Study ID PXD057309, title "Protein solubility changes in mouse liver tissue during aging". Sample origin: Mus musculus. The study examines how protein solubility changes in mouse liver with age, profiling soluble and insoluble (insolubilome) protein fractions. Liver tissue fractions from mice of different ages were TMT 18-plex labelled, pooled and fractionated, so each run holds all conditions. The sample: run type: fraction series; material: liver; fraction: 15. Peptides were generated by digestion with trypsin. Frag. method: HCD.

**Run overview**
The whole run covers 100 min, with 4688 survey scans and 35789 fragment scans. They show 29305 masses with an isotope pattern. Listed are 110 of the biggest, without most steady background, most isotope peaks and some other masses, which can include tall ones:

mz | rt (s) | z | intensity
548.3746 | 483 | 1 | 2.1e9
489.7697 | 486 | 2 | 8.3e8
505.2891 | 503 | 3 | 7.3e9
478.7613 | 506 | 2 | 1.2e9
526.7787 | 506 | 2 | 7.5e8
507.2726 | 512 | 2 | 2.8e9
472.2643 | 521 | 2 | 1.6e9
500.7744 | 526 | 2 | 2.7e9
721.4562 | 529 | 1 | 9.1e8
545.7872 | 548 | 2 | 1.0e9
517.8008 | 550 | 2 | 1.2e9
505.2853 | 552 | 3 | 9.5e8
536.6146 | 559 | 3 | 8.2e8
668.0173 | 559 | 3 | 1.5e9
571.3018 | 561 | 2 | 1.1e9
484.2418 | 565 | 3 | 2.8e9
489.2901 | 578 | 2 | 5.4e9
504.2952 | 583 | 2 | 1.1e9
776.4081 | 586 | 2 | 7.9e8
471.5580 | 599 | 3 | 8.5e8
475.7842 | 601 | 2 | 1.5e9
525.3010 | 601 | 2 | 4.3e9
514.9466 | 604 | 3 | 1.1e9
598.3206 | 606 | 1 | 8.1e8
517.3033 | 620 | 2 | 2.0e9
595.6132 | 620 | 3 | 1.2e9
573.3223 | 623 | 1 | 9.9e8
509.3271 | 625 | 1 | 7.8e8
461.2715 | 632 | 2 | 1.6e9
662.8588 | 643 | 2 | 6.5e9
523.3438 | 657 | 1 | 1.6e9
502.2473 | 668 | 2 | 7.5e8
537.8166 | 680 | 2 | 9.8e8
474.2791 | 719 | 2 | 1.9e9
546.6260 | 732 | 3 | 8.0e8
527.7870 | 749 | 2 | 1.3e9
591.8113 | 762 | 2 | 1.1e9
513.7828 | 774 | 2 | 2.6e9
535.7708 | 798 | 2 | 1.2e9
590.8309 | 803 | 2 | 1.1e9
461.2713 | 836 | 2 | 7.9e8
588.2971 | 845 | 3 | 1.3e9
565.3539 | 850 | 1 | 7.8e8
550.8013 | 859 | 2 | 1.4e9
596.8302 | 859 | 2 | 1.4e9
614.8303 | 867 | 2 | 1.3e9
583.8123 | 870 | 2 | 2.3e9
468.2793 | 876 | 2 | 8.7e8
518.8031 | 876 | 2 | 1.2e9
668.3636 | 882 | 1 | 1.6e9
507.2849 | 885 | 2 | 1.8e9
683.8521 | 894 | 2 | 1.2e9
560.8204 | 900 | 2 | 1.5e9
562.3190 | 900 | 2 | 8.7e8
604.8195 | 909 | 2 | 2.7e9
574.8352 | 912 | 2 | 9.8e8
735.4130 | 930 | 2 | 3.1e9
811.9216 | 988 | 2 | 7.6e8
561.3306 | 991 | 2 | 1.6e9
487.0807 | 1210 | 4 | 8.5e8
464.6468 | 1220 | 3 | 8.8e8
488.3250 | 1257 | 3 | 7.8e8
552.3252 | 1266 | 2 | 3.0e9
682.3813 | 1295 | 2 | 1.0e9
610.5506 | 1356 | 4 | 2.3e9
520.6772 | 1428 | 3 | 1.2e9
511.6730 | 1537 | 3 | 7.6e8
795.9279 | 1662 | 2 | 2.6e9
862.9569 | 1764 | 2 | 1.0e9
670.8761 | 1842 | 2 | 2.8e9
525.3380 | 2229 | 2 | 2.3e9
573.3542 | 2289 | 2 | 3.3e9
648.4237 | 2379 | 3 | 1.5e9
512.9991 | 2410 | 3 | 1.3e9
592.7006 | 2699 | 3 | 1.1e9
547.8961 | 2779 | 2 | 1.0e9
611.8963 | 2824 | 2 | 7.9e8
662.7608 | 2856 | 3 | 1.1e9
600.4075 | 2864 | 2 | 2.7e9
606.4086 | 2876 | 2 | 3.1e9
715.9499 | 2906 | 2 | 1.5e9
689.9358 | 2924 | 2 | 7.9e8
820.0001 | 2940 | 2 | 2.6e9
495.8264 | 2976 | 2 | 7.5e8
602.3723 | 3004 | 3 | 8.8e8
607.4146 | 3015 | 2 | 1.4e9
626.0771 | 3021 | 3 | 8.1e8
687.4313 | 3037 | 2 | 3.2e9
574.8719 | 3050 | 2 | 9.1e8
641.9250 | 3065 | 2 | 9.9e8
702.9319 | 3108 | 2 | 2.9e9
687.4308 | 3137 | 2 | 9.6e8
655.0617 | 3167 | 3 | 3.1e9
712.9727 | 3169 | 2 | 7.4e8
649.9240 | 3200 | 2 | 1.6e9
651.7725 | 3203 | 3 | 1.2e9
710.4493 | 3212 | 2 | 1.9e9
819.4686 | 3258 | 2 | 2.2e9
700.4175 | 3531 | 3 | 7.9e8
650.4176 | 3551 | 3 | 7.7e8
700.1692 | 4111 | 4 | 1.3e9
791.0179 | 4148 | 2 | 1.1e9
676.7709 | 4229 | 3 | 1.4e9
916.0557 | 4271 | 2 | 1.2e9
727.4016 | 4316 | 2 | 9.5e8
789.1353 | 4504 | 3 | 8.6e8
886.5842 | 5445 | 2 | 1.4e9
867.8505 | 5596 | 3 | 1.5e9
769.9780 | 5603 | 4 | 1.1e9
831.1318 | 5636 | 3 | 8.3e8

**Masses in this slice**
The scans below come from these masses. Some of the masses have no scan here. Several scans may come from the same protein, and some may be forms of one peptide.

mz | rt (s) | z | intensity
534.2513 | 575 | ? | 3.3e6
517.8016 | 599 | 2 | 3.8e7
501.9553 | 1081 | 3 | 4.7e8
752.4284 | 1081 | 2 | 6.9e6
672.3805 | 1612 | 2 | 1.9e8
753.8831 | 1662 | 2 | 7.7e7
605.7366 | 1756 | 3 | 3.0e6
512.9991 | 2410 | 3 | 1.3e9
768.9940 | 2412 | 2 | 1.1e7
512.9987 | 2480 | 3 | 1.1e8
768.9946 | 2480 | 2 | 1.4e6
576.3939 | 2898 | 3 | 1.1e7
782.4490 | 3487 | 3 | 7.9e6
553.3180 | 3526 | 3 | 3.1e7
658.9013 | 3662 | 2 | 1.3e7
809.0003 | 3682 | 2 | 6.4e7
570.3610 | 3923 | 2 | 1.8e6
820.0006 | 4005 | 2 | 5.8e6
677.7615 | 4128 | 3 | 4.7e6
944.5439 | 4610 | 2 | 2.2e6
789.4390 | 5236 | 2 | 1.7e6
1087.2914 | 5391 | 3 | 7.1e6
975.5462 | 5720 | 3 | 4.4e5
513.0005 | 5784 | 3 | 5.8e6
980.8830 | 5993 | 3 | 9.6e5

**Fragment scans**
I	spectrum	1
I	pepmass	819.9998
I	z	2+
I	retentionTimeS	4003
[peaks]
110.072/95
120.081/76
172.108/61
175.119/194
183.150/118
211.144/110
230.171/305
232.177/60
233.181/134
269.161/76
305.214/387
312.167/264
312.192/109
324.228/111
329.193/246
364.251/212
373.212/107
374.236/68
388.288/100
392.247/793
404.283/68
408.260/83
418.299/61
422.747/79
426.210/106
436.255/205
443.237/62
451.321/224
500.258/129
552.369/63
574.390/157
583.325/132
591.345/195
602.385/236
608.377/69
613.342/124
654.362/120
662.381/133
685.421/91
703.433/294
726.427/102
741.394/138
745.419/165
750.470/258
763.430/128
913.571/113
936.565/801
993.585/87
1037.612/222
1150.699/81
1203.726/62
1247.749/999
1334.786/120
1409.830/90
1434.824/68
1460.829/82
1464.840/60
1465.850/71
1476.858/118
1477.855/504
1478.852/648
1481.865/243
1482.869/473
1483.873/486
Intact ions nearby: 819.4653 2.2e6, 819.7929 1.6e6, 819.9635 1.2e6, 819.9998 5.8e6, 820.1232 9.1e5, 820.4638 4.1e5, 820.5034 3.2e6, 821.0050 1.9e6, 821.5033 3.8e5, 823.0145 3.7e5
Proposed peptide: [+304.2071]-SPLTPILLGNPGR
P(correct): 99%
Ion assignments: 175.119 y1, 183.150 int(PL-28), 211.144 int(PL), 305.214 cleaved tag, 312.167 y3-17, 312.192 int(PLT), 324.228 int(PIL), 329.193 y3, 364.251 a1, 392.247 b1, 426.210 y4-17, 443.237 y4, 500.258 y5, 574.390 a3, 602.385 b3, 608.377 int(PILLGN), 613.342 y6, 685.421 b4-18, 703.433 b4, 726.427 y7, 913.571 b6, 936.565 y9, 1037.612 y10, 1150.699 y11, 1247.749 y12

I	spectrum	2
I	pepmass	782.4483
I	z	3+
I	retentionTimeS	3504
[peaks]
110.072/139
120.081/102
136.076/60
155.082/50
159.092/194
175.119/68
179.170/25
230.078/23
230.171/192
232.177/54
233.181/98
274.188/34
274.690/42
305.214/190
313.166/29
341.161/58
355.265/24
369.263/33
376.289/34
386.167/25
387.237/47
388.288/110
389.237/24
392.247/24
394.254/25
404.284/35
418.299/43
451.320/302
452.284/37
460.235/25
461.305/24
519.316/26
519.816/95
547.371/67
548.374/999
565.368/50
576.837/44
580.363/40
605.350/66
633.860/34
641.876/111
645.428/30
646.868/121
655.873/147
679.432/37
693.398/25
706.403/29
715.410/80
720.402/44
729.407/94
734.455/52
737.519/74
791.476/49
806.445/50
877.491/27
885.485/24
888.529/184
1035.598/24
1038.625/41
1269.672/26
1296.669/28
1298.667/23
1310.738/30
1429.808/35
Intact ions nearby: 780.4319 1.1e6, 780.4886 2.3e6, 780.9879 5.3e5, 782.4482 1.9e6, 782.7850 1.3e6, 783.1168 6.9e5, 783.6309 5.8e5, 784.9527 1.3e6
Proposed peptide: [+304.2071]-K[+304.2071]WDNGTFPGWPK[+304.2071]
P(correct): 99%
Ion assignments: 120.081 immonium F, 155.082 int(PG), 159.092 immonium W, 230.078 int(DN), 274.690 y2^2, 305.214 cleaved tag, 341.161 int(PGW), 369.263 b1^2, 451.320 y1, 519.816 b3^2, 548.374 y2, 576.837 b4^2, 605.350 b5^2, 646.868 b6-18^2, 655.873 b6^2, 720.402 b7-18^2, 729.407 b7^2, 734.455 y3, 737.519 b1, 791.476 y4, 806.445 b9^2, 888.529 y5, 1035.598 y6, 1038.625 b3, 1310.738 b6

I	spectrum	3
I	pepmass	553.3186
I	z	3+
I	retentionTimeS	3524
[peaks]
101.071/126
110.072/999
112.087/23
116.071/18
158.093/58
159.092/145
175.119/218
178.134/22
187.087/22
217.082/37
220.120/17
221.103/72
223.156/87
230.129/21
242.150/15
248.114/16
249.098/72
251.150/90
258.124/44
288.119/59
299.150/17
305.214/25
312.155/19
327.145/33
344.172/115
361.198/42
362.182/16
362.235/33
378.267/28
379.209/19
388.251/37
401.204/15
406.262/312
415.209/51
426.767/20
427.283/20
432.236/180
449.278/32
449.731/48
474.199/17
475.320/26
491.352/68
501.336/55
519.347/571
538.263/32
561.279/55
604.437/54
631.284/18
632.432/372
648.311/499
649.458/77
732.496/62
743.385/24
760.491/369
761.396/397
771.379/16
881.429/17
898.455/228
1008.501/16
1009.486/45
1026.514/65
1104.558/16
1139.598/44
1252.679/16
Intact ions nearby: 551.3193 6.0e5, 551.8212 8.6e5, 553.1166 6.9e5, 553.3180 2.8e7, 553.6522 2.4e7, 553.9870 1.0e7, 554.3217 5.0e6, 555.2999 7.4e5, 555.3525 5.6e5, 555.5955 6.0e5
Proposed peptide: [+304.2071]-TILQHLSEAWR
P(correct): 99%
Ion assignments: 101.071 immonium Q, 110.072 immonium H, 112.087 immonium R-17, 158.093 y1-17, 159.092 immonium W, 175.119 y1, 217.082 int(SE), 223.156 int(HL-28), 230.129 int(AW-28), 242.150 int(LQ), 251.150 int(HL), 258.124 int(AW), 288.119 int(SEA), 305.214 cleaved tag, 344.172 y2-17, 361.198 y2, 378.267 a1, 379.209 int(LQH), 401.204 int(LSEA), 406.262 b1, 415.209 y3-17, 432.236 y3, 449.278 b5^2, 449.731 y7^2, 474.199 int(SEAW), 491.352 a2, 501.336 b2-18, 519.347 b2, 561.279 y4, 604.437 a3, 631.284 y5-17, 632.432 b3, 648.311 y5, 732.496 a4, 743.385 y6-18, 760.491 b4, 761.396 y6, 881.429 y7-17, 898.455 y7, 1008.501 y8-18, 1009.486 y8-17, 1026.514 y8, 1139.598 y9, 1252.679 y10

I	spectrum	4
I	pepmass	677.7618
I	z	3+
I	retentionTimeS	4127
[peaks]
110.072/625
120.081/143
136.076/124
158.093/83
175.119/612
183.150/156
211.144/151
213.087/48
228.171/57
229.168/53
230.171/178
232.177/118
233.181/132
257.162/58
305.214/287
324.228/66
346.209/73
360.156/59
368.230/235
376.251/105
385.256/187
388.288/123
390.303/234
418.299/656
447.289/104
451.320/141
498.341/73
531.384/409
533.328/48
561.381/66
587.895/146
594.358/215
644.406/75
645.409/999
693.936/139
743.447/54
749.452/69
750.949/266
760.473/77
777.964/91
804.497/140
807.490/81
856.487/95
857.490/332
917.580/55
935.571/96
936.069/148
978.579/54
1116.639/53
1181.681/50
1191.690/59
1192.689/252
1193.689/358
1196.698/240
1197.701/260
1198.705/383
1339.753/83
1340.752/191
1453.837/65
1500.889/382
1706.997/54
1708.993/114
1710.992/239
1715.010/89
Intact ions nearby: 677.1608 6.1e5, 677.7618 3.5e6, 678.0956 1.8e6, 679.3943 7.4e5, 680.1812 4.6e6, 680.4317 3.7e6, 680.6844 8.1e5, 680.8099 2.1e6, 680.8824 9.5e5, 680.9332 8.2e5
Proposed peptide: [+304.2071]-IIPNK[+304.2071]PDFLPIR
P(correct): 99%
Ion assignments: 120.081 immonium F, 158.093 y1-17, 175.119 y1, 183.150 int(IP-28), 211.144 int(IP), 213.087 int(PD), 305.214 cleaved tag, 324.228 int(LPI), 360.156 int(PDF), 368.230 y3-17, 385.256 y3, 390.303 a1, 418.299 b1, 498.341 y4, 531.384 b2, 587.895 b5^2, 644.406 int(PNK[+304.2071]), 645.409 y5, 693.936 b7^2, 750.949 y10^2, 807.490 y11^2, 856.487 int(PNK[+304.2071]PD), 857.490 y7, 1500.889 y10
Likely interfering peptide: [+304.2071]-AAFPLLYVR, charge 2, m/z 677.42; its peaks: 447.289 b2, 594.358 b3, 760.473 y6, 804.497 b5, 917.580 b6, 978.579 y8

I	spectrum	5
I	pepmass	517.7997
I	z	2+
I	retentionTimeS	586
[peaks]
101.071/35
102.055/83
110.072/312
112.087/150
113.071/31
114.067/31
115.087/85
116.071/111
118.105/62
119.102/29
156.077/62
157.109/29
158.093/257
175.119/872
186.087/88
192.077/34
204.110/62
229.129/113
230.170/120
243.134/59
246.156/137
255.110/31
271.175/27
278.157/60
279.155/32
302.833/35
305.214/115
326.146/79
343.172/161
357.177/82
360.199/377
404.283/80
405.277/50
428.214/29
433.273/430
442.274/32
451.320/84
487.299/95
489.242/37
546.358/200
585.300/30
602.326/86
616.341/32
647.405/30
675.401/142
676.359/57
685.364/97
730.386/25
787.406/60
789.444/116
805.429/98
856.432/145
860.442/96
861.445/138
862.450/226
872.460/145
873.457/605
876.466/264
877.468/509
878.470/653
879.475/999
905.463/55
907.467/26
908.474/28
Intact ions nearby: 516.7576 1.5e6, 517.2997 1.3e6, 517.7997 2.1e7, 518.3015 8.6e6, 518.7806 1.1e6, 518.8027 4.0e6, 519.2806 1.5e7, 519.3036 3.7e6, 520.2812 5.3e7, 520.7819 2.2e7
Proposed peptide: [+304.2071]-QDAGLAR
P(correct): 80%
Alternatives: another sequence or form (20%)
Ion assignments: 101.071 immonium Q, 112.087 immonium R-17, 157.109 y1-18, 158.093 y1-17, 175.119 y1, 229.129 y2-17, 246.156 y2, 305.214 cleaved tag, 357.177 int(DAGL), 405.277 a1, 433.273 b1, 487.299 y5, 585.300 y6-17, 602.326 y6, 676.359 b4, 789.444 b5

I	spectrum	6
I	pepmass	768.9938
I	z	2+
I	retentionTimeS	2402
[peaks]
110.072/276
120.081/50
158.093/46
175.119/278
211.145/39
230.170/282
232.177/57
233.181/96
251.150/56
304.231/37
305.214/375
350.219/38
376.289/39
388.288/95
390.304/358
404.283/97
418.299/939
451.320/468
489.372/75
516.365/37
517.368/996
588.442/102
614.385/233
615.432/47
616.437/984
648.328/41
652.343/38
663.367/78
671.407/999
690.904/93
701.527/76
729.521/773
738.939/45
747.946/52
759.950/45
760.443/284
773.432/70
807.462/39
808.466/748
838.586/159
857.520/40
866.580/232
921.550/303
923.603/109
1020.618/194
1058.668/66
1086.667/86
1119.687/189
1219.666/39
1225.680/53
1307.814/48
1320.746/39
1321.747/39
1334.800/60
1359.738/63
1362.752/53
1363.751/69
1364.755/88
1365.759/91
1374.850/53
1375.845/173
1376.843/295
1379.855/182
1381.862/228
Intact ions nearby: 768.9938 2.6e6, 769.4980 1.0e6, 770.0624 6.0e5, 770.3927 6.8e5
Proposed peptide: [+304.2071]-IVVLHGYK[+304.2071]
P(correct): 99%
Ion assignments: 110.072 immonium H, 251.150 int(LH), 305.214 cleaved tag, 350.219 int(VLH), 390.304 a1, 418.299 b1, 451.320 y1, 489.372 a2, 517.368 b2, 588.442 a3, 614.385 y2, 616.437 b3, 671.407 y3, 701.527 a4, 729.521 b4, 808.466 y4, 838.586 a5, 866.580 b5, 921.550 y5, 923.603 b6, 1020.618 y6, 1058.668 a7, 1086.667 b7, 1119.687 y7

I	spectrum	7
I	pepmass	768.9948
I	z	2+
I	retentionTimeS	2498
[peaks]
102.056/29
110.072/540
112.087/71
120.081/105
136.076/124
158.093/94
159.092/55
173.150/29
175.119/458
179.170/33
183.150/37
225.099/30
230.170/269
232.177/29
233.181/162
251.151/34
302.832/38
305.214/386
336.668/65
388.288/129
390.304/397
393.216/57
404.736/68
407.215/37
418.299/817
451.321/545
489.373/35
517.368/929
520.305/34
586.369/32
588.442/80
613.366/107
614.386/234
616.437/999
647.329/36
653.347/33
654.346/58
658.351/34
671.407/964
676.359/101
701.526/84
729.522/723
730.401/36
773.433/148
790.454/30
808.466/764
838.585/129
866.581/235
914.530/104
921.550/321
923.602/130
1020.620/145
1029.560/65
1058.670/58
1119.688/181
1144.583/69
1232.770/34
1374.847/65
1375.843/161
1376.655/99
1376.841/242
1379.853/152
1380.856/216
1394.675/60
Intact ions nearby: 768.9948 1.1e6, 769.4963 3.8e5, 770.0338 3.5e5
The same precursor as scan 6, but 2 min later. Shared peaks include that scan's b6, y1, y2, y3, y4, y5, y6 and y7.
Proposed peptide: [+304.2071]-IVVLHGYK[+304.2071]
P(correct): 99%
Ion assignments: 110.072 immonium H, 136.076 immonium Y, 251.151 int(LH), 305.214 cleaved tag, 390.304 a1, 404.736 y4^2, 418.299 b1, 451.321 y1, 489.373 a2, 517.368 b2, 588.442 a3, 614.386 y2, 616.437 b3, 671.407 y3, 701.526 a4, 729.522 b4, 790.454 y4-18, 808.466 y4, 838.585 a5, 866.581 b5, 921.550 y5, 923.602 b6, 1020.620 y6, 1119.688 y7

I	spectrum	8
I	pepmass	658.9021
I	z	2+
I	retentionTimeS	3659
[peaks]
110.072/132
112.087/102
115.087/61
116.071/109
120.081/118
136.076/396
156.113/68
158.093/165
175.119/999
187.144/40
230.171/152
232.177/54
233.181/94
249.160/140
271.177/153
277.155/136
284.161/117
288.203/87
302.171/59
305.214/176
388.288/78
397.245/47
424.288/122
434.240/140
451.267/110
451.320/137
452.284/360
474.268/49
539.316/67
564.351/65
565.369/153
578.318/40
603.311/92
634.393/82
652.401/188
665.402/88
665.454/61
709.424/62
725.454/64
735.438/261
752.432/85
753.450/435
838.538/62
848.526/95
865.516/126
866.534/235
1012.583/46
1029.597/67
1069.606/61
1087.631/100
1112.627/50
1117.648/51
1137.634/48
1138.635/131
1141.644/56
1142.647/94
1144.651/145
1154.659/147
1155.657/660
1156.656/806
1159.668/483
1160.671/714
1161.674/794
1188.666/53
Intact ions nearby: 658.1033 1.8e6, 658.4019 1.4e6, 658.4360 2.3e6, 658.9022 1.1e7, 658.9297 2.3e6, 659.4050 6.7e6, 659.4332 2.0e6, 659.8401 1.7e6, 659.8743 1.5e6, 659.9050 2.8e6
Proposed peptide: [+304.2071]-FISTIYLR
P(correct): 99%
Ion assignments: 112.087 immonium R-17, 120.081 immonium F, 136.076 immonium Y, 158.093 y1-17, 175.119 y1, 249.160 int(IY-28), 271.177 y2-17, 277.155 int(IY), 284.161 int(IST-18), 288.203 y2, 302.171 int(IST), 305.214 cleaved tag, 424.288 a1, 434.240 y3-17, 451.267 y3, 452.284 b1, 564.351 y4, 565.369 b2, 634.393 b3-18, 652.401 b3, 665.402 y5, 725.454 a4, 735.438 b4-18, 752.432 y6, 753.450 b4, 838.538 a5, 848.526 b5-18, 865.516 y7, 866.534 b5, 1029.597 b6

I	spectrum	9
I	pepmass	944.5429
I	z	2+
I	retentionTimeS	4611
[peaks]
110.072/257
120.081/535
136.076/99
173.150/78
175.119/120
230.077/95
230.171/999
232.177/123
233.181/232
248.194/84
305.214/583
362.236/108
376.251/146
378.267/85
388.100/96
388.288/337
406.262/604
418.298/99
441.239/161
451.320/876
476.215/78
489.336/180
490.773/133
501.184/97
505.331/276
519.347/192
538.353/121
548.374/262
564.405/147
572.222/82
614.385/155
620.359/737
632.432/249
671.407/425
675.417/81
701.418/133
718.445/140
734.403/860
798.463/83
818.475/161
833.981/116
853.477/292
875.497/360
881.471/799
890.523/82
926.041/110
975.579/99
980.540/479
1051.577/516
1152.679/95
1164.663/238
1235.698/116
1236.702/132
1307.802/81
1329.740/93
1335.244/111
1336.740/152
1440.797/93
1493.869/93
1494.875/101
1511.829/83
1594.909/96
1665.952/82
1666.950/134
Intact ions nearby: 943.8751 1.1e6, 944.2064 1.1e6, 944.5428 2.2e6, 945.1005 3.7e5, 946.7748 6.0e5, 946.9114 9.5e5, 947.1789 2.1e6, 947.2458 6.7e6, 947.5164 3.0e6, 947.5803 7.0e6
Proposed peptide: [+304.2071]-LTLQEFQEGSK[+304.2071]
P(correct): 20%
Alternatives: [+304.2071]-ALWFSVSNDLK[+304.2071] (15%); another sequence or form (65%)
More than one peptide fits the precursor and some of the fragments.
Ion assignments, assuming the first: 120.081 immonium F, 305.214 cleaved tag, 418.298 b1, 451.320 y1, 519.347 b2, 538.353 y2, 632.432 b3, 1164.663 b7

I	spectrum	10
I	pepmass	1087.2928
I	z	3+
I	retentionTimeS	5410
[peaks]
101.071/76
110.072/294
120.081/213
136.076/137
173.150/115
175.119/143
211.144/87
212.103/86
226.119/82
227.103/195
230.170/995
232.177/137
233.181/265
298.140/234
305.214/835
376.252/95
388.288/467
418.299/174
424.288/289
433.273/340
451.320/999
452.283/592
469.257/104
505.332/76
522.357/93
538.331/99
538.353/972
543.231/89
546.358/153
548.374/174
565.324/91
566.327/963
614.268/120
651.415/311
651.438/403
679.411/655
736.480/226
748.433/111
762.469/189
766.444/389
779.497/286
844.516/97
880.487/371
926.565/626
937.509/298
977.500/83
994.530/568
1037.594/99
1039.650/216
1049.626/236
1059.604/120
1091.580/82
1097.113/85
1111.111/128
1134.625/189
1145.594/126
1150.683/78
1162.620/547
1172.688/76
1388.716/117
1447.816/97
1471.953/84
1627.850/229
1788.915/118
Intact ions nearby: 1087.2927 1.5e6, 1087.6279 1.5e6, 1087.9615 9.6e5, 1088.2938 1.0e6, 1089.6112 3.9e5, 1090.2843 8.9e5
Proposed peptide: [+304.2071]-FNISNGGPAPEAITDK[+304.2071]IFQISK[+304.2071]
P(correct): 99%
Ion assignments: 101.071 immonium Q, 120.081 immonium F, 212.103 int(GGP), 226.119 int(GPA), 227.103 int(PE), 298.140 int(APE), 305.214 cleaved tag, 424.288 a1, 451.320 y1, 452.283 b1, 538.331 a2, 538.353 y2, 566.327 b2, 651.415 a3, 651.438 y3, 679.411 b3, 736.480 y7^2, 748.433 b4-18, 762.469 y4-17, 766.444 b4, 779.497 y4, 844.516 y9^2, 880.487 b5, 926.565 y5, 937.509 b6, 977.500 b7-17, 994.530 b7, 1039.650 y6, 1049.626 y13^2, 1091.580 b8, 1111.111 b16^2, 1134.625 a9, 1145.594 b9-17, 1162.620 b9, 1388.716 b11, 1471.953 y7, 1788.915 b15

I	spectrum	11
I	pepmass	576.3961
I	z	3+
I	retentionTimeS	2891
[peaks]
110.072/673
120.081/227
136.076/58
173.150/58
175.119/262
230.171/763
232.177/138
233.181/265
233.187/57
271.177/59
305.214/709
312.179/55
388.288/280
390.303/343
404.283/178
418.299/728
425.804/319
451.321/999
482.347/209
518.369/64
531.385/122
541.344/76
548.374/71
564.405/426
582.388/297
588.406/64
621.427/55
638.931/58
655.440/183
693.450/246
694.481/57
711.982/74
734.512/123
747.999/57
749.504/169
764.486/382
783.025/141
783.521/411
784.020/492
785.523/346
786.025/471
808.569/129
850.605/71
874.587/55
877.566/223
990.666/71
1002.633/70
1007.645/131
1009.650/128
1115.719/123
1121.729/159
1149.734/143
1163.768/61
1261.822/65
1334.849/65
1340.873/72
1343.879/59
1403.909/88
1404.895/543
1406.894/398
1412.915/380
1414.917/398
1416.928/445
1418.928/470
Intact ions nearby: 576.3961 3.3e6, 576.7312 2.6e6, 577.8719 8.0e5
Proposed peptide: [+304.2071]-LK[+304.2071]LAELK[+304.2071]
P(correct): 85%
Alternatives: [+304.2071]-LK[+304.2071]IAELK[+304.2071] (15%)
Mass alone cannot separate the I and L versions.
Ion assignments, assuming the first: 305.214 cleaved tag, 390.303 a1, 418.299 b1, 425.804 b2^2, 451.321 y1, 482.347 b3^2, 564.405 y2, 582.388 b5^2, 638.931 b6^2, 655.440 y6^2, 693.450 y3, 764.486 y4, 850.605 b2, 877.566 y5, 1163.768 b5

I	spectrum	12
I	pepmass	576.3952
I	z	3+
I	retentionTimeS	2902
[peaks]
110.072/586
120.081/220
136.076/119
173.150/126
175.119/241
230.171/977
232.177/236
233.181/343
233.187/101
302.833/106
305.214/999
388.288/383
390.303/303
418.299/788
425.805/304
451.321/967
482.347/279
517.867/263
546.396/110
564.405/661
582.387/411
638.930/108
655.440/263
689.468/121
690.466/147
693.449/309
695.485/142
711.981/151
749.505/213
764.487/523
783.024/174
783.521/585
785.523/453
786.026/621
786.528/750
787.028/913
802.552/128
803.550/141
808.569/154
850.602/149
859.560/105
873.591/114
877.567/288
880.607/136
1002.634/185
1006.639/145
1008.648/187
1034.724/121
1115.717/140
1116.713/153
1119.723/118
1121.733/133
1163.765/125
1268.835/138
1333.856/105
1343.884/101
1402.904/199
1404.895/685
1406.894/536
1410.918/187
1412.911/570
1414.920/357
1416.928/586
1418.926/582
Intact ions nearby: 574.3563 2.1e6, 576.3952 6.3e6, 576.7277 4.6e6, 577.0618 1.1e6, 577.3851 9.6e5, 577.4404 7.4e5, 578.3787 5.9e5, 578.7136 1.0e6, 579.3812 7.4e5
The same precursor as scan 11 and at about the same time. Recurring here: that scan's b5^2, b6^2, y1, y2, y3, y4, y5 and y6^2.
Proposed peptide: [+304.2071]-LK[+304.2071]LAELK[+304.2071]
P(correct): 85%
Alternatives: [+304.2071]-LK[+304.2071]IAELK[+304.2071] (15%)
Mass alone cannot separate the I and L versions.
Ion assignments, assuming the first: 305.214 cleaved tag, 390.303 a1, 418.299 b1, 425.805 b2^2, 451.321 y1, 482.347 b3^2, 517.867 b4^2, 546.396 y2-18, 564.405 y2, 582.387 b5^2, 638.930 b6^2, 655.440 y6^2, 693.449 y3, 764.487 y4, 850.602 b2, 859.560 y5-18, 877.567 y5, 1034.724 b4, 1163.765 b5

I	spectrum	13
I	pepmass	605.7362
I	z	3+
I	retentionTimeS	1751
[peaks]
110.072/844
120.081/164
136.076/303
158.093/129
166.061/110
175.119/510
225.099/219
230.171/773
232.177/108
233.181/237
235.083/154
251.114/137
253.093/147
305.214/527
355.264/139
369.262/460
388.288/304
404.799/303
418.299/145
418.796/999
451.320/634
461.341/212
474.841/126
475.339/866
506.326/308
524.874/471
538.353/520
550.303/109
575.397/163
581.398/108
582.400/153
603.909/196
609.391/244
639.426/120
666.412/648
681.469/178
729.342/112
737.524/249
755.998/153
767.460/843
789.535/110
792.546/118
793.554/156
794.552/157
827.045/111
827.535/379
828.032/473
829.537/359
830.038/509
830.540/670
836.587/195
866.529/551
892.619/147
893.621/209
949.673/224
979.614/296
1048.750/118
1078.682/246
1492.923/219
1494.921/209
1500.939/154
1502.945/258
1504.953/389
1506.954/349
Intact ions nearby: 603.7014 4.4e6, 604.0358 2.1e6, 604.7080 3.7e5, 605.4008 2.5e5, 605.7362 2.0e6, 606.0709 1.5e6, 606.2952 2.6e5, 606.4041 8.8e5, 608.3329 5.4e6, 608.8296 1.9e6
Proposed peptide: [+304.2071]-K[+304.2071]VIVTGASK[+304.2071]
P(correct): 99%
Ion assignments: 305.214 cleaved tag, 369.262 b1^2, 418.796 b2^2, 451.320 y1, 475.339 b3^2, 524.874 b4^2, 538.353 y2, 575.397 b5^2, 603.909 b6^2, 609.391 y3, 639.426 b7^2, 666.412 y4, 737.524 b1, 767.460 y5, 836.587 b2, 866.529 y6, 949.673 b3, 979.614 y7, 1078.682 y8

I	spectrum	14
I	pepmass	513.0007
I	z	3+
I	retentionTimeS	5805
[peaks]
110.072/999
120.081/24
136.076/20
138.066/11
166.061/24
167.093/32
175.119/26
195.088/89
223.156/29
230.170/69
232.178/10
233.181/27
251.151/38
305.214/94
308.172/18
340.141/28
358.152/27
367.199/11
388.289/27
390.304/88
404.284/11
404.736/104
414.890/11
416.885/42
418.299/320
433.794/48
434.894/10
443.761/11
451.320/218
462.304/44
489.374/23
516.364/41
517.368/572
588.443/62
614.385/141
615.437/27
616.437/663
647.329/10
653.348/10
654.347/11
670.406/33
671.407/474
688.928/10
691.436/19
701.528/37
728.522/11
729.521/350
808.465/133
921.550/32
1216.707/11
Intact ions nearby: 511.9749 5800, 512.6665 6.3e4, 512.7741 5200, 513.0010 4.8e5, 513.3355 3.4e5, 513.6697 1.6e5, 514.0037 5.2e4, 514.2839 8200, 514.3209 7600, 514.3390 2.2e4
The same neutral mass as scan 7, at another charge, but 55 min later. Recurring here: that scan's b3, b4, y1, y2, y3, y4, y4^2 and y5.
Proposed peptide: [+304.2071]-IVVLHGYK[+304.2071]
P(correct): 99%
Ion assignments: 110.072 immonium H, 136.076 immonium Y, 167.093 int(HG-28), 195.088 int(HG), 223.156 int(LH-28), 251.151 int(LH), 305.214 cleaved tag, 308.172 int(LHG), 358.152 int(HGY), 390.304 a1, 404.736 y4^2, 418.299 b1, 433.794 b5^2, 451.320 y1, 462.304 b6^2, 489.374 a2, 517.368 b2, 588.443 a3, 614.385 y2, 616.437 b3, 671.407 y3, 701.528 a4, 729.521 b4, 808.465 y4, 921.550 y5

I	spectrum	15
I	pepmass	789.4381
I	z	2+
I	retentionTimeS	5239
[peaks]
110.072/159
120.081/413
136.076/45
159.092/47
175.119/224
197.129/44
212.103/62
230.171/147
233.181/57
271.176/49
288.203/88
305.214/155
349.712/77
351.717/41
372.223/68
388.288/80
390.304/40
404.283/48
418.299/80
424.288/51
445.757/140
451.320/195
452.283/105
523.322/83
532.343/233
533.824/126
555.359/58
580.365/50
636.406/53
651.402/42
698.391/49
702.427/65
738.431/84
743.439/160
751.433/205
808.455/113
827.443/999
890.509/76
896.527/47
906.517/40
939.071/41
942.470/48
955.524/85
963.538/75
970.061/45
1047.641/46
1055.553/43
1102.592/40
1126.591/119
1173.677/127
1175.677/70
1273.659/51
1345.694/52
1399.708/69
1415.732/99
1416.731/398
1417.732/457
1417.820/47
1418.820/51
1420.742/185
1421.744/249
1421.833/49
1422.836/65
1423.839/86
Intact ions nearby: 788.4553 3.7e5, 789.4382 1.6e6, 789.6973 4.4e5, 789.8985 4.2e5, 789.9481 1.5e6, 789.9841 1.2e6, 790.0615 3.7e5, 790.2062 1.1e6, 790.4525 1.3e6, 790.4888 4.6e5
Proposed peptide: [+304.2071]-FALDGFFSTIR
P(correct): 99%
Ion assignments: 120.081 immonium F, 175.119 y1, 271.176 y2-17, 288.203 y2, 305.214 cleaved tag, 372.223 y3-17, 424.288 a1, 452.283 b1, 523.322 b2, 636.406 b3, 751.433 b4, 808.455 b5, 827.443 y7, 942.470 y8, 955.524 b6, 1055.553 y9, 1102.592 b7, 1126.591 y10

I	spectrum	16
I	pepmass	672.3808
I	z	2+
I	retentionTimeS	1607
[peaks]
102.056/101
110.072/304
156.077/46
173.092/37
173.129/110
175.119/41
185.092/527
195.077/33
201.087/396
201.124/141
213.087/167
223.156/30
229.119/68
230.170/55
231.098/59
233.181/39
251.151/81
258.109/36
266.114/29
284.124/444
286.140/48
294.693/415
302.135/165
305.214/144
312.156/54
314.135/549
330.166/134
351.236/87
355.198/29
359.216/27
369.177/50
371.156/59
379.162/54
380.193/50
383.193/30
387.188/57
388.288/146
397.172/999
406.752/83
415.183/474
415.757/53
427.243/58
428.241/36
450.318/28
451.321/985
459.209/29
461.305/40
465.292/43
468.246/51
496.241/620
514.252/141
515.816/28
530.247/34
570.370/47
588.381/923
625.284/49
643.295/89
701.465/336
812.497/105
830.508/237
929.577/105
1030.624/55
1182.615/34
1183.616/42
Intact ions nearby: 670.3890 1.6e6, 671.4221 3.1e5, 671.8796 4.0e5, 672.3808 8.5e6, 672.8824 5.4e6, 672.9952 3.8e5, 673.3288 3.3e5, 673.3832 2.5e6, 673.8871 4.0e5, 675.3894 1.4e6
Proposed peptide: [+42.0106]-AAETVELHK[+304.2071]
P(correct): 99%
Ion assignments: 102.056 immonium E, 110.072 immonium H, 173.092 int(AE-28), 173.129 int(TV-28), 185.092 b2, 201.087 int(AE), 201.124 int(TV), 213.087 int(ET-18), 223.156 int(LH-28), 229.119 int(VE), 231.098 int(ET), 251.151 int(LH), 284.124 int(AET-18), 286.140 a3, 302.135 int(AET), 305.214 cleaved tag, 312.156 int(ETV-18), 314.135 b3, 330.166 int(ETV), 380.193 int(ELH), 387.188 a4, 397.172 b4-18, 406.752 y4-18^2, 415.183 b4, 415.757 y4^2, 451.321 y1, 459.209 int(ETVE), 465.292 y5^2, 496.241 b5-18, 514.252 b5, 515.816 y6^2, 570.370 y2-18, 588.381 y2, 625.284 b6-18, 643.295 b6, 701.465 y3, 812.497 y4-18, 830.508 y4, 929.577 y5, 1030.624 y6

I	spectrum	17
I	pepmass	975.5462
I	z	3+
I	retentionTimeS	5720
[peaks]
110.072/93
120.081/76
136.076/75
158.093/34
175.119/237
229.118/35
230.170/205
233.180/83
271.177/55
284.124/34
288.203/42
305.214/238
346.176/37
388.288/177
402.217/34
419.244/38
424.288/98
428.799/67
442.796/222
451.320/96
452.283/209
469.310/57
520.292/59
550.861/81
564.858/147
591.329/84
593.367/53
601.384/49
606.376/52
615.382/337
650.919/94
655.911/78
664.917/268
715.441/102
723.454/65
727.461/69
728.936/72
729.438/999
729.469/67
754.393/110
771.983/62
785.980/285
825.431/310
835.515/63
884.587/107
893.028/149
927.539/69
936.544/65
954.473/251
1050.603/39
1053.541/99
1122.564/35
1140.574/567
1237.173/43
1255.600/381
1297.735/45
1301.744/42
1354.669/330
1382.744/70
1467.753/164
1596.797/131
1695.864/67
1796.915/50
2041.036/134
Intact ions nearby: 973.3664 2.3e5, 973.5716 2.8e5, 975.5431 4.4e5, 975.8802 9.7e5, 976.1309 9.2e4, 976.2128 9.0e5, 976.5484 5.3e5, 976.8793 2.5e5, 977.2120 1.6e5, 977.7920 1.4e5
Proposed peptide: [+304.2071]-FK[+304.2071]PFTVEIVDSVEAYATMLR
P(correct): 99%
Ion assignments: 120.081 immonium F, 136.076 immonium Y, 158.093 y1-17, 175.119 y1, 229.118 int(VE), 271.177 y2-17, 288.203 y2, 305.214 cleaved tag, 346.176 int(PFT), 402.217 y3-17, 419.244 y3, 424.288 a1, 442.796 b2^2, 452.283 b1, 520.292 y4, 564.858 b4^2, 591.329 y5, 606.376 b5-18^2, 615.382 b5^2, 655.911 b6-18^2, 664.917 b6^2, 729.438 b7^2, 754.393 y6, 785.980 b8^2, 825.431 y7, 835.515 b9^2, 884.587 b2, 893.028 b10^2, 927.539 b11-18^2, 936.544 b11^2, 954.473 y8, 1050.603 b13^2, 1053.541 y9, 1122.564 y10-18, 1140.574 y10, 1237.173 y19^2, 1255.600 y11, 1354.669 y12, 1467.753 y13, 1596.797 y14, 1695.864 y15, 1796.915 y16, 2041.036 y18

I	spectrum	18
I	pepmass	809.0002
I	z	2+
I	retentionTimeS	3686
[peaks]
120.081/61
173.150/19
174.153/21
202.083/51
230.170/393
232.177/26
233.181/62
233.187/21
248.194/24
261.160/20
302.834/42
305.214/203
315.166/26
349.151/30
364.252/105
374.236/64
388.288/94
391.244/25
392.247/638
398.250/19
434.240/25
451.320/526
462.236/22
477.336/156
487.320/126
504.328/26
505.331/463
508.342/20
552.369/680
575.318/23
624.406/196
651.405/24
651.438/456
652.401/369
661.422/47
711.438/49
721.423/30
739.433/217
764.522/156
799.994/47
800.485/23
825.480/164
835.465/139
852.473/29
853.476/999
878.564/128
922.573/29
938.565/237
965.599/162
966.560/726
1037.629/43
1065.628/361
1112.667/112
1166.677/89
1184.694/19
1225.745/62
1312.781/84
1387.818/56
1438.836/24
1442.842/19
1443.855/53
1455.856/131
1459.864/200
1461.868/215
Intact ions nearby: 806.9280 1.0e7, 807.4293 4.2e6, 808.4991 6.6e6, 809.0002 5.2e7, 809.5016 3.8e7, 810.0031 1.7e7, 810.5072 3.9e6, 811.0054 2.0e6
Proposed peptide: [+304.2071]-SLFSNIVTK[+304.2071]
P(correct): 99%
Ion assignments: 120.081 immonium F, 202.083 int(SN), 261.160 int(LF), 305.214 cleaved tag, 315.166 int(SNI), 349.151 int(FSN), 364.252 a1, 392.247 b1, 451.320 y1, 462.236 int(LFSN), 477.336 a2, 487.320 b2-18, 505.331 b2, 552.369 y2, 624.406 a3, 651.438 y3, 652.401 b3, 711.438 a4, 721.423 b4-18, 739.433 b4, 764.522 y4, 799.994 precursor-18^2, 800.485 precursor-17^2, 825.480 a5, 835.465 b5-18, 853.476 b5, 878.564 y5, 938.565 a6, 965.599 y6, 966.560 b6, 1037.629 a7, 1065.628 b7, 1112.667 y7, 1166.677 b8, 1225.745 y8

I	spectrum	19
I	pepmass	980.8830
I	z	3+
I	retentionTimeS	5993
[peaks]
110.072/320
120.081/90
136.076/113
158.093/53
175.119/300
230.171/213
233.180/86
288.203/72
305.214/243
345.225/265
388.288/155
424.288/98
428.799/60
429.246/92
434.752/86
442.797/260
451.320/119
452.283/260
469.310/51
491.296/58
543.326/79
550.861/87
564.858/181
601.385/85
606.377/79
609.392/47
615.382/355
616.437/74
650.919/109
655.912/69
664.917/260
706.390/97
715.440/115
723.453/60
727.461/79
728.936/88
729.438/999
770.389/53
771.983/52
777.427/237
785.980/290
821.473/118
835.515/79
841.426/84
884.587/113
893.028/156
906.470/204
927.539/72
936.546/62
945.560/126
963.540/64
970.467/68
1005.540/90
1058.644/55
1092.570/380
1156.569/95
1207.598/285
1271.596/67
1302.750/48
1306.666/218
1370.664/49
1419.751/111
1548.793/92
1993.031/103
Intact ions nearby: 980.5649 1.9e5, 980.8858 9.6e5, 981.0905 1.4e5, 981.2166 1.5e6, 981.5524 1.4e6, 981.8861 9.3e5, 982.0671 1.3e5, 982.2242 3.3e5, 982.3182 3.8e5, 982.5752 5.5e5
Relative to scan 17, this peptide measures about 16.01 Da heavier. Recurring here: that scan's b6^2, b7^2, b8^2, b9^2, b10^2, b11^2, y1 and y2. Shifted by that mass: that scan's y6 to 770.389, y7 to 841.426, y8 to 970.467, y10 to 1156.569, y11 to 1271.596.
Proposed peptide: [+304.2071]-FK[+304.2071]PFTVEIVDSVEAYATM[+15.9949]LR
P(correct): 90%
Ion assignments: 120.081 immonium F, 136.076 immonium Y, 158.093 y1-17, 175.119 y1, 288.203 y2, 305.214 cleaved tag, 424.288 a1, 442.797 b2^2, 452.283 b1, 543.326 y5-64, 564.858 b4^2, 606.377 b5-18^2, 615.382 b5^2, 655.912 b6-18^2, 664.917 b6^2, 706.390 y6-64, 729.438 b7^2, 770.389 y6, 777.427 y7-64, 785.980 b8^2, 835.515 b9^2, 841.426 y7, 884.587 b2, 893.028 b10^2, 906.470 y8-64, 927.539 b11-18^2, 936.546 b11^2, 970.467 y8, 1005.540 y9-64, 1092.570 y10-64, 1156.569 y10, 1207.598 y11-64, 1271.596 y11, 1306.666 y12-64, 1370.664 y12, 1419.751 y13-64, 1548.793 y14-64, 1993.031 y18-64

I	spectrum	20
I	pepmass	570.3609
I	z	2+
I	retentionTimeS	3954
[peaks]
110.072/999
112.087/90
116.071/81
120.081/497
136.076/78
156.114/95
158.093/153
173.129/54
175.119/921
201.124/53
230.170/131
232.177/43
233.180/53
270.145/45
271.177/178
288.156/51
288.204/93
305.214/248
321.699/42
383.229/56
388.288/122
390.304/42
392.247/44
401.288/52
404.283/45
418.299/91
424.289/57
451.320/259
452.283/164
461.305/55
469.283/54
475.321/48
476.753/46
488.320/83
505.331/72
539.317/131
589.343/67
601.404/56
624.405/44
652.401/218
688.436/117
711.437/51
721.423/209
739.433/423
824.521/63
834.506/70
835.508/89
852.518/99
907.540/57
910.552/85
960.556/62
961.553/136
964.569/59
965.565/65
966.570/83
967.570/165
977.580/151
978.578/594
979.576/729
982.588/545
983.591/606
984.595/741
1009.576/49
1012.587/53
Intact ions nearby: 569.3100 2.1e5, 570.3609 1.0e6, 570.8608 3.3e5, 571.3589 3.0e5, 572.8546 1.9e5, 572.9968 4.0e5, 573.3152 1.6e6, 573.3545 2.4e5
Proposed peptide: [+304.2071]-FSLSILR
P(correct): 99%
Ion assignments: 112.087 immonium R-17, 120.081 immonium F, 158.093 y1-17, 175.119 y1, 270.145 int(SLS-18), 271.177 y2-17, 288.156 int(SLS), 288.204 y2, 305.214 cleaved tag, 401.288 y3, 424.289 a1, 452.283 b1, 488.320 y4, 539.317 b2, 601.404 y5, 624.405 a3, 652.401 b3, 688.436 y6, 711.437 a4, 721.423 b4-18, 739.433 b4, 824.521 a5, 834.506 b5-18, 852.518 b5

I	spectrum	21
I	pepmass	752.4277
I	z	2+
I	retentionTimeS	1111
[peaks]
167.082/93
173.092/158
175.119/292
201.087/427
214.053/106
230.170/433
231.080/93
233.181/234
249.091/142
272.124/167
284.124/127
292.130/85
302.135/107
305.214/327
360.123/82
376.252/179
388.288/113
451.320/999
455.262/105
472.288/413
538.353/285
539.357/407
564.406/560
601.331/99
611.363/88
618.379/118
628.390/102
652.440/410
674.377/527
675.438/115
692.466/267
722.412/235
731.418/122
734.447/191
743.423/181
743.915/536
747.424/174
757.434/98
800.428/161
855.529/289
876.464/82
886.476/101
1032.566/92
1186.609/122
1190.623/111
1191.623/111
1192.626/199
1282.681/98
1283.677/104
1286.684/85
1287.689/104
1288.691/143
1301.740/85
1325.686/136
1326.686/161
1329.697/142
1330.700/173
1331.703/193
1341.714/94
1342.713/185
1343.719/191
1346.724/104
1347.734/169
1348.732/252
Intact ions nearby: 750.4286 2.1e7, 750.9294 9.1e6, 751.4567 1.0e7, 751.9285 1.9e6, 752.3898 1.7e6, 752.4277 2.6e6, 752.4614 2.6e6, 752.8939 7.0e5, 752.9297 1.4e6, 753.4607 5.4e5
Proposed peptide: [+304.2071]-ALEEERPSLR
P(correct): 99%
Ion assignments: 175.119 y1, 305.214 cleaved tag, 376.252 b1, 455.262 y4-17, 472.288 y4, 611.363 y5-17, 618.379 b3, 628.390 y5, 743.423 precursor-18^2, 743.915 precursor-17^2, 747.424 b4, 757.434 y6, 876.464 b5, 886.476 y7, 1032.566 b6

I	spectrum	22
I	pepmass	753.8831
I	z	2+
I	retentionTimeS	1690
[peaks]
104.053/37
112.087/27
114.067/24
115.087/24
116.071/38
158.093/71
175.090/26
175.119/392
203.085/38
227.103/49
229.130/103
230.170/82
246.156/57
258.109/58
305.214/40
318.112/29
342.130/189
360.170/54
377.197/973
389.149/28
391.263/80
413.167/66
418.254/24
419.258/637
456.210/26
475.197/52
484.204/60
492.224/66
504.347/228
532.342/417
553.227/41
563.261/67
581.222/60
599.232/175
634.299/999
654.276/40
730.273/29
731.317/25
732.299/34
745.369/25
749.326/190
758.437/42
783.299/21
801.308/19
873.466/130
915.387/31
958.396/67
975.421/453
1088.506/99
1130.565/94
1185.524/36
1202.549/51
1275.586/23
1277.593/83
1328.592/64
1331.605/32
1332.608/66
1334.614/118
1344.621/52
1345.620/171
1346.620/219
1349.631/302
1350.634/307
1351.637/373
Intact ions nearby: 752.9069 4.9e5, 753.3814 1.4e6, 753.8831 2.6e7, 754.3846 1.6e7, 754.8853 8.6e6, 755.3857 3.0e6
Proposed peptide: [+304.2071]-NIPEDAADMAR
P(correct): 99%
Ion assignments: 104.053 immonium M, 112.087 immonium R-17, 158.093 y1-17, 175.090 int(MA-28), 175.119 y1, 203.085 int(MA), 227.103 int(PE), 229.130 y2-17, 246.156 y2, 258.109 int(DAA), 305.214 cleaved tag, 318.112 int(ADM), 342.130 int(PED), 360.170 y3-17, 377.197 y3, 389.149 int(AADM), 391.263 a1, 413.167 int(PEDA), 419.258 b1, 475.197 y4-17, 484.204 int(PEDAA), 492.224 y4, 504.347 a2, 532.342 b2, 563.261 y5, 599.232 int(PEDAAD), 634.299 y6, 731.317 y7-18, 732.299 y7-17, 745.369 precursor-17^2, 749.326 y7, 758.437 b4, 873.466 b5, 958.396 y9-17, 975.421 y9, 1088.506 y10, 1130.565 b8

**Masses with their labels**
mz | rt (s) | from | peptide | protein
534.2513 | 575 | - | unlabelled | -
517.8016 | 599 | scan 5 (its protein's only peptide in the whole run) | [+304.2071]-QDAGLAR (uncertain) | Fkbpl, if the peptide is right (rests on one peptide)
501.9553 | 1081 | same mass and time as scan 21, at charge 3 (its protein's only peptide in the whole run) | [+304.2071]-ALEEERPSLR | Rnh1 (rests on one peptide)
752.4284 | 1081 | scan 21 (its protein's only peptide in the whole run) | [+304.2071]-ALEEERPSLR | Rnh1 (rests on one peptide)
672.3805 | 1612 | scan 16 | [+42.0106]-AAETVELHK[+304.2071] | Sarnp
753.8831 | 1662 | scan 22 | [+304.2071]-NIPEDAADMAR | Atic
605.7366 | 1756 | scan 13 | [+304.2071]-K[+304.2071]VIVTGASK[+304.2071] | Hsd11b1
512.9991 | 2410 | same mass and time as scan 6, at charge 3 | [+304.2071]-IVVLHGYK[+304.2071] | Cyp2e1
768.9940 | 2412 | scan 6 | [+304.2071]-IVVLHGYK[+304.2071] | Cyp2e1
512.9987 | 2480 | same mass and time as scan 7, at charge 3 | [+304.2071]-IVVLHGYK[+304.2071] | Cyp2e1
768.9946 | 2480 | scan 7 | [+304.2071]-IVVLHGYK[+304.2071] | Cyp2e1
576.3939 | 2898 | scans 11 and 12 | [+304.2071]-LK[+304.2071]LAELK[+304.2071] | Sarnp (or a close relative)
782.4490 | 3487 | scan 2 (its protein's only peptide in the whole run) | [+304.2071]-K[+304.2071]WDNGTFPGWPK[+304.2071] | Sf3a3 (rests on one peptide)
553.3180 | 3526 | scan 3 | [+304.2071]-TILQHLSEAWR | Prpf8
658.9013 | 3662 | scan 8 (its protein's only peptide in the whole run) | [+304.2071]-FISTIYLR | Mocos (rests on one peptide)
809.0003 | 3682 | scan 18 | [+304.2071]-SLFSNIVTK[+304.2071] | Atic
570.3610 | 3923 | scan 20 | [+304.2071]-FSLSILR | Cyp2e1
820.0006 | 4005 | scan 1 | [+304.2071]-SPLTPILLGNPGR | Hsd11b1
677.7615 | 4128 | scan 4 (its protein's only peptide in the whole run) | [+304.2071]-IIPNK[+304.2071]PDFLPIR | Exph5 (rests on one peptide)
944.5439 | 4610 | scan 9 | [+304.2071]-LTLQEFQEGSK[+304.2071] (only a guess) | -
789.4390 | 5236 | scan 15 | [+304.2071]-FALDGFFSTIR | Hsd11b1
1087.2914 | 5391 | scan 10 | [+304.2071]-FNISNGGPAPEAITDK[+304.2071]IFQISK[+304.2071] | Pgm1
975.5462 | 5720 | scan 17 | [+304.2071]-FK[+304.2071]PFTVEIVDSVEAYATMLR | Pgm1
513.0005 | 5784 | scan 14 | [+304.2071]-IVVLHGYK[+304.2071] | Cyp2e1
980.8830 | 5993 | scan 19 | [+304.2071]-FK[+304.2071]PFTVEIVDSVEAYATM[+15.9949]LR | Pgm1

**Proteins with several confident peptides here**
- Scans 1, 13 and 15: 3 peptides of 11-beta-hydroxysteroid dehydrogenase 1 (Hsd11b1, P50172). These scans cover residues 36-44, 188-198 and 261-273 of its 292 residues.
- Scans 6, 7, 14 and 20: 2 peptides of Cytochrome P450 2E1 (Cyp2e1, Q05421). These scans cover residues 77-84 and 128-134 of its 493 residues.
- Scans 10, 17 and 19: 2 peptides of Phosphoglucomutase-1 (Pgm1, Q9D0F9). These scans cover residues 131-152 and 181-200 of its 562 residues.
- Scans 11, 12 and 16: 2 peptides of SAP domain-containing ribonucleoprotein (Sarnp, Q9D1J3). These scans cover residues 2-17 of its 210 residues. 1 of the peptides could also come from a close relative.
- Scans 18 and 22: 2 peptides of Bifunctional purine biosynthesis protein ATIC (Atic, Q9CWJ9). These scans cover residues 80-90 and 398-406 of its 592 residues.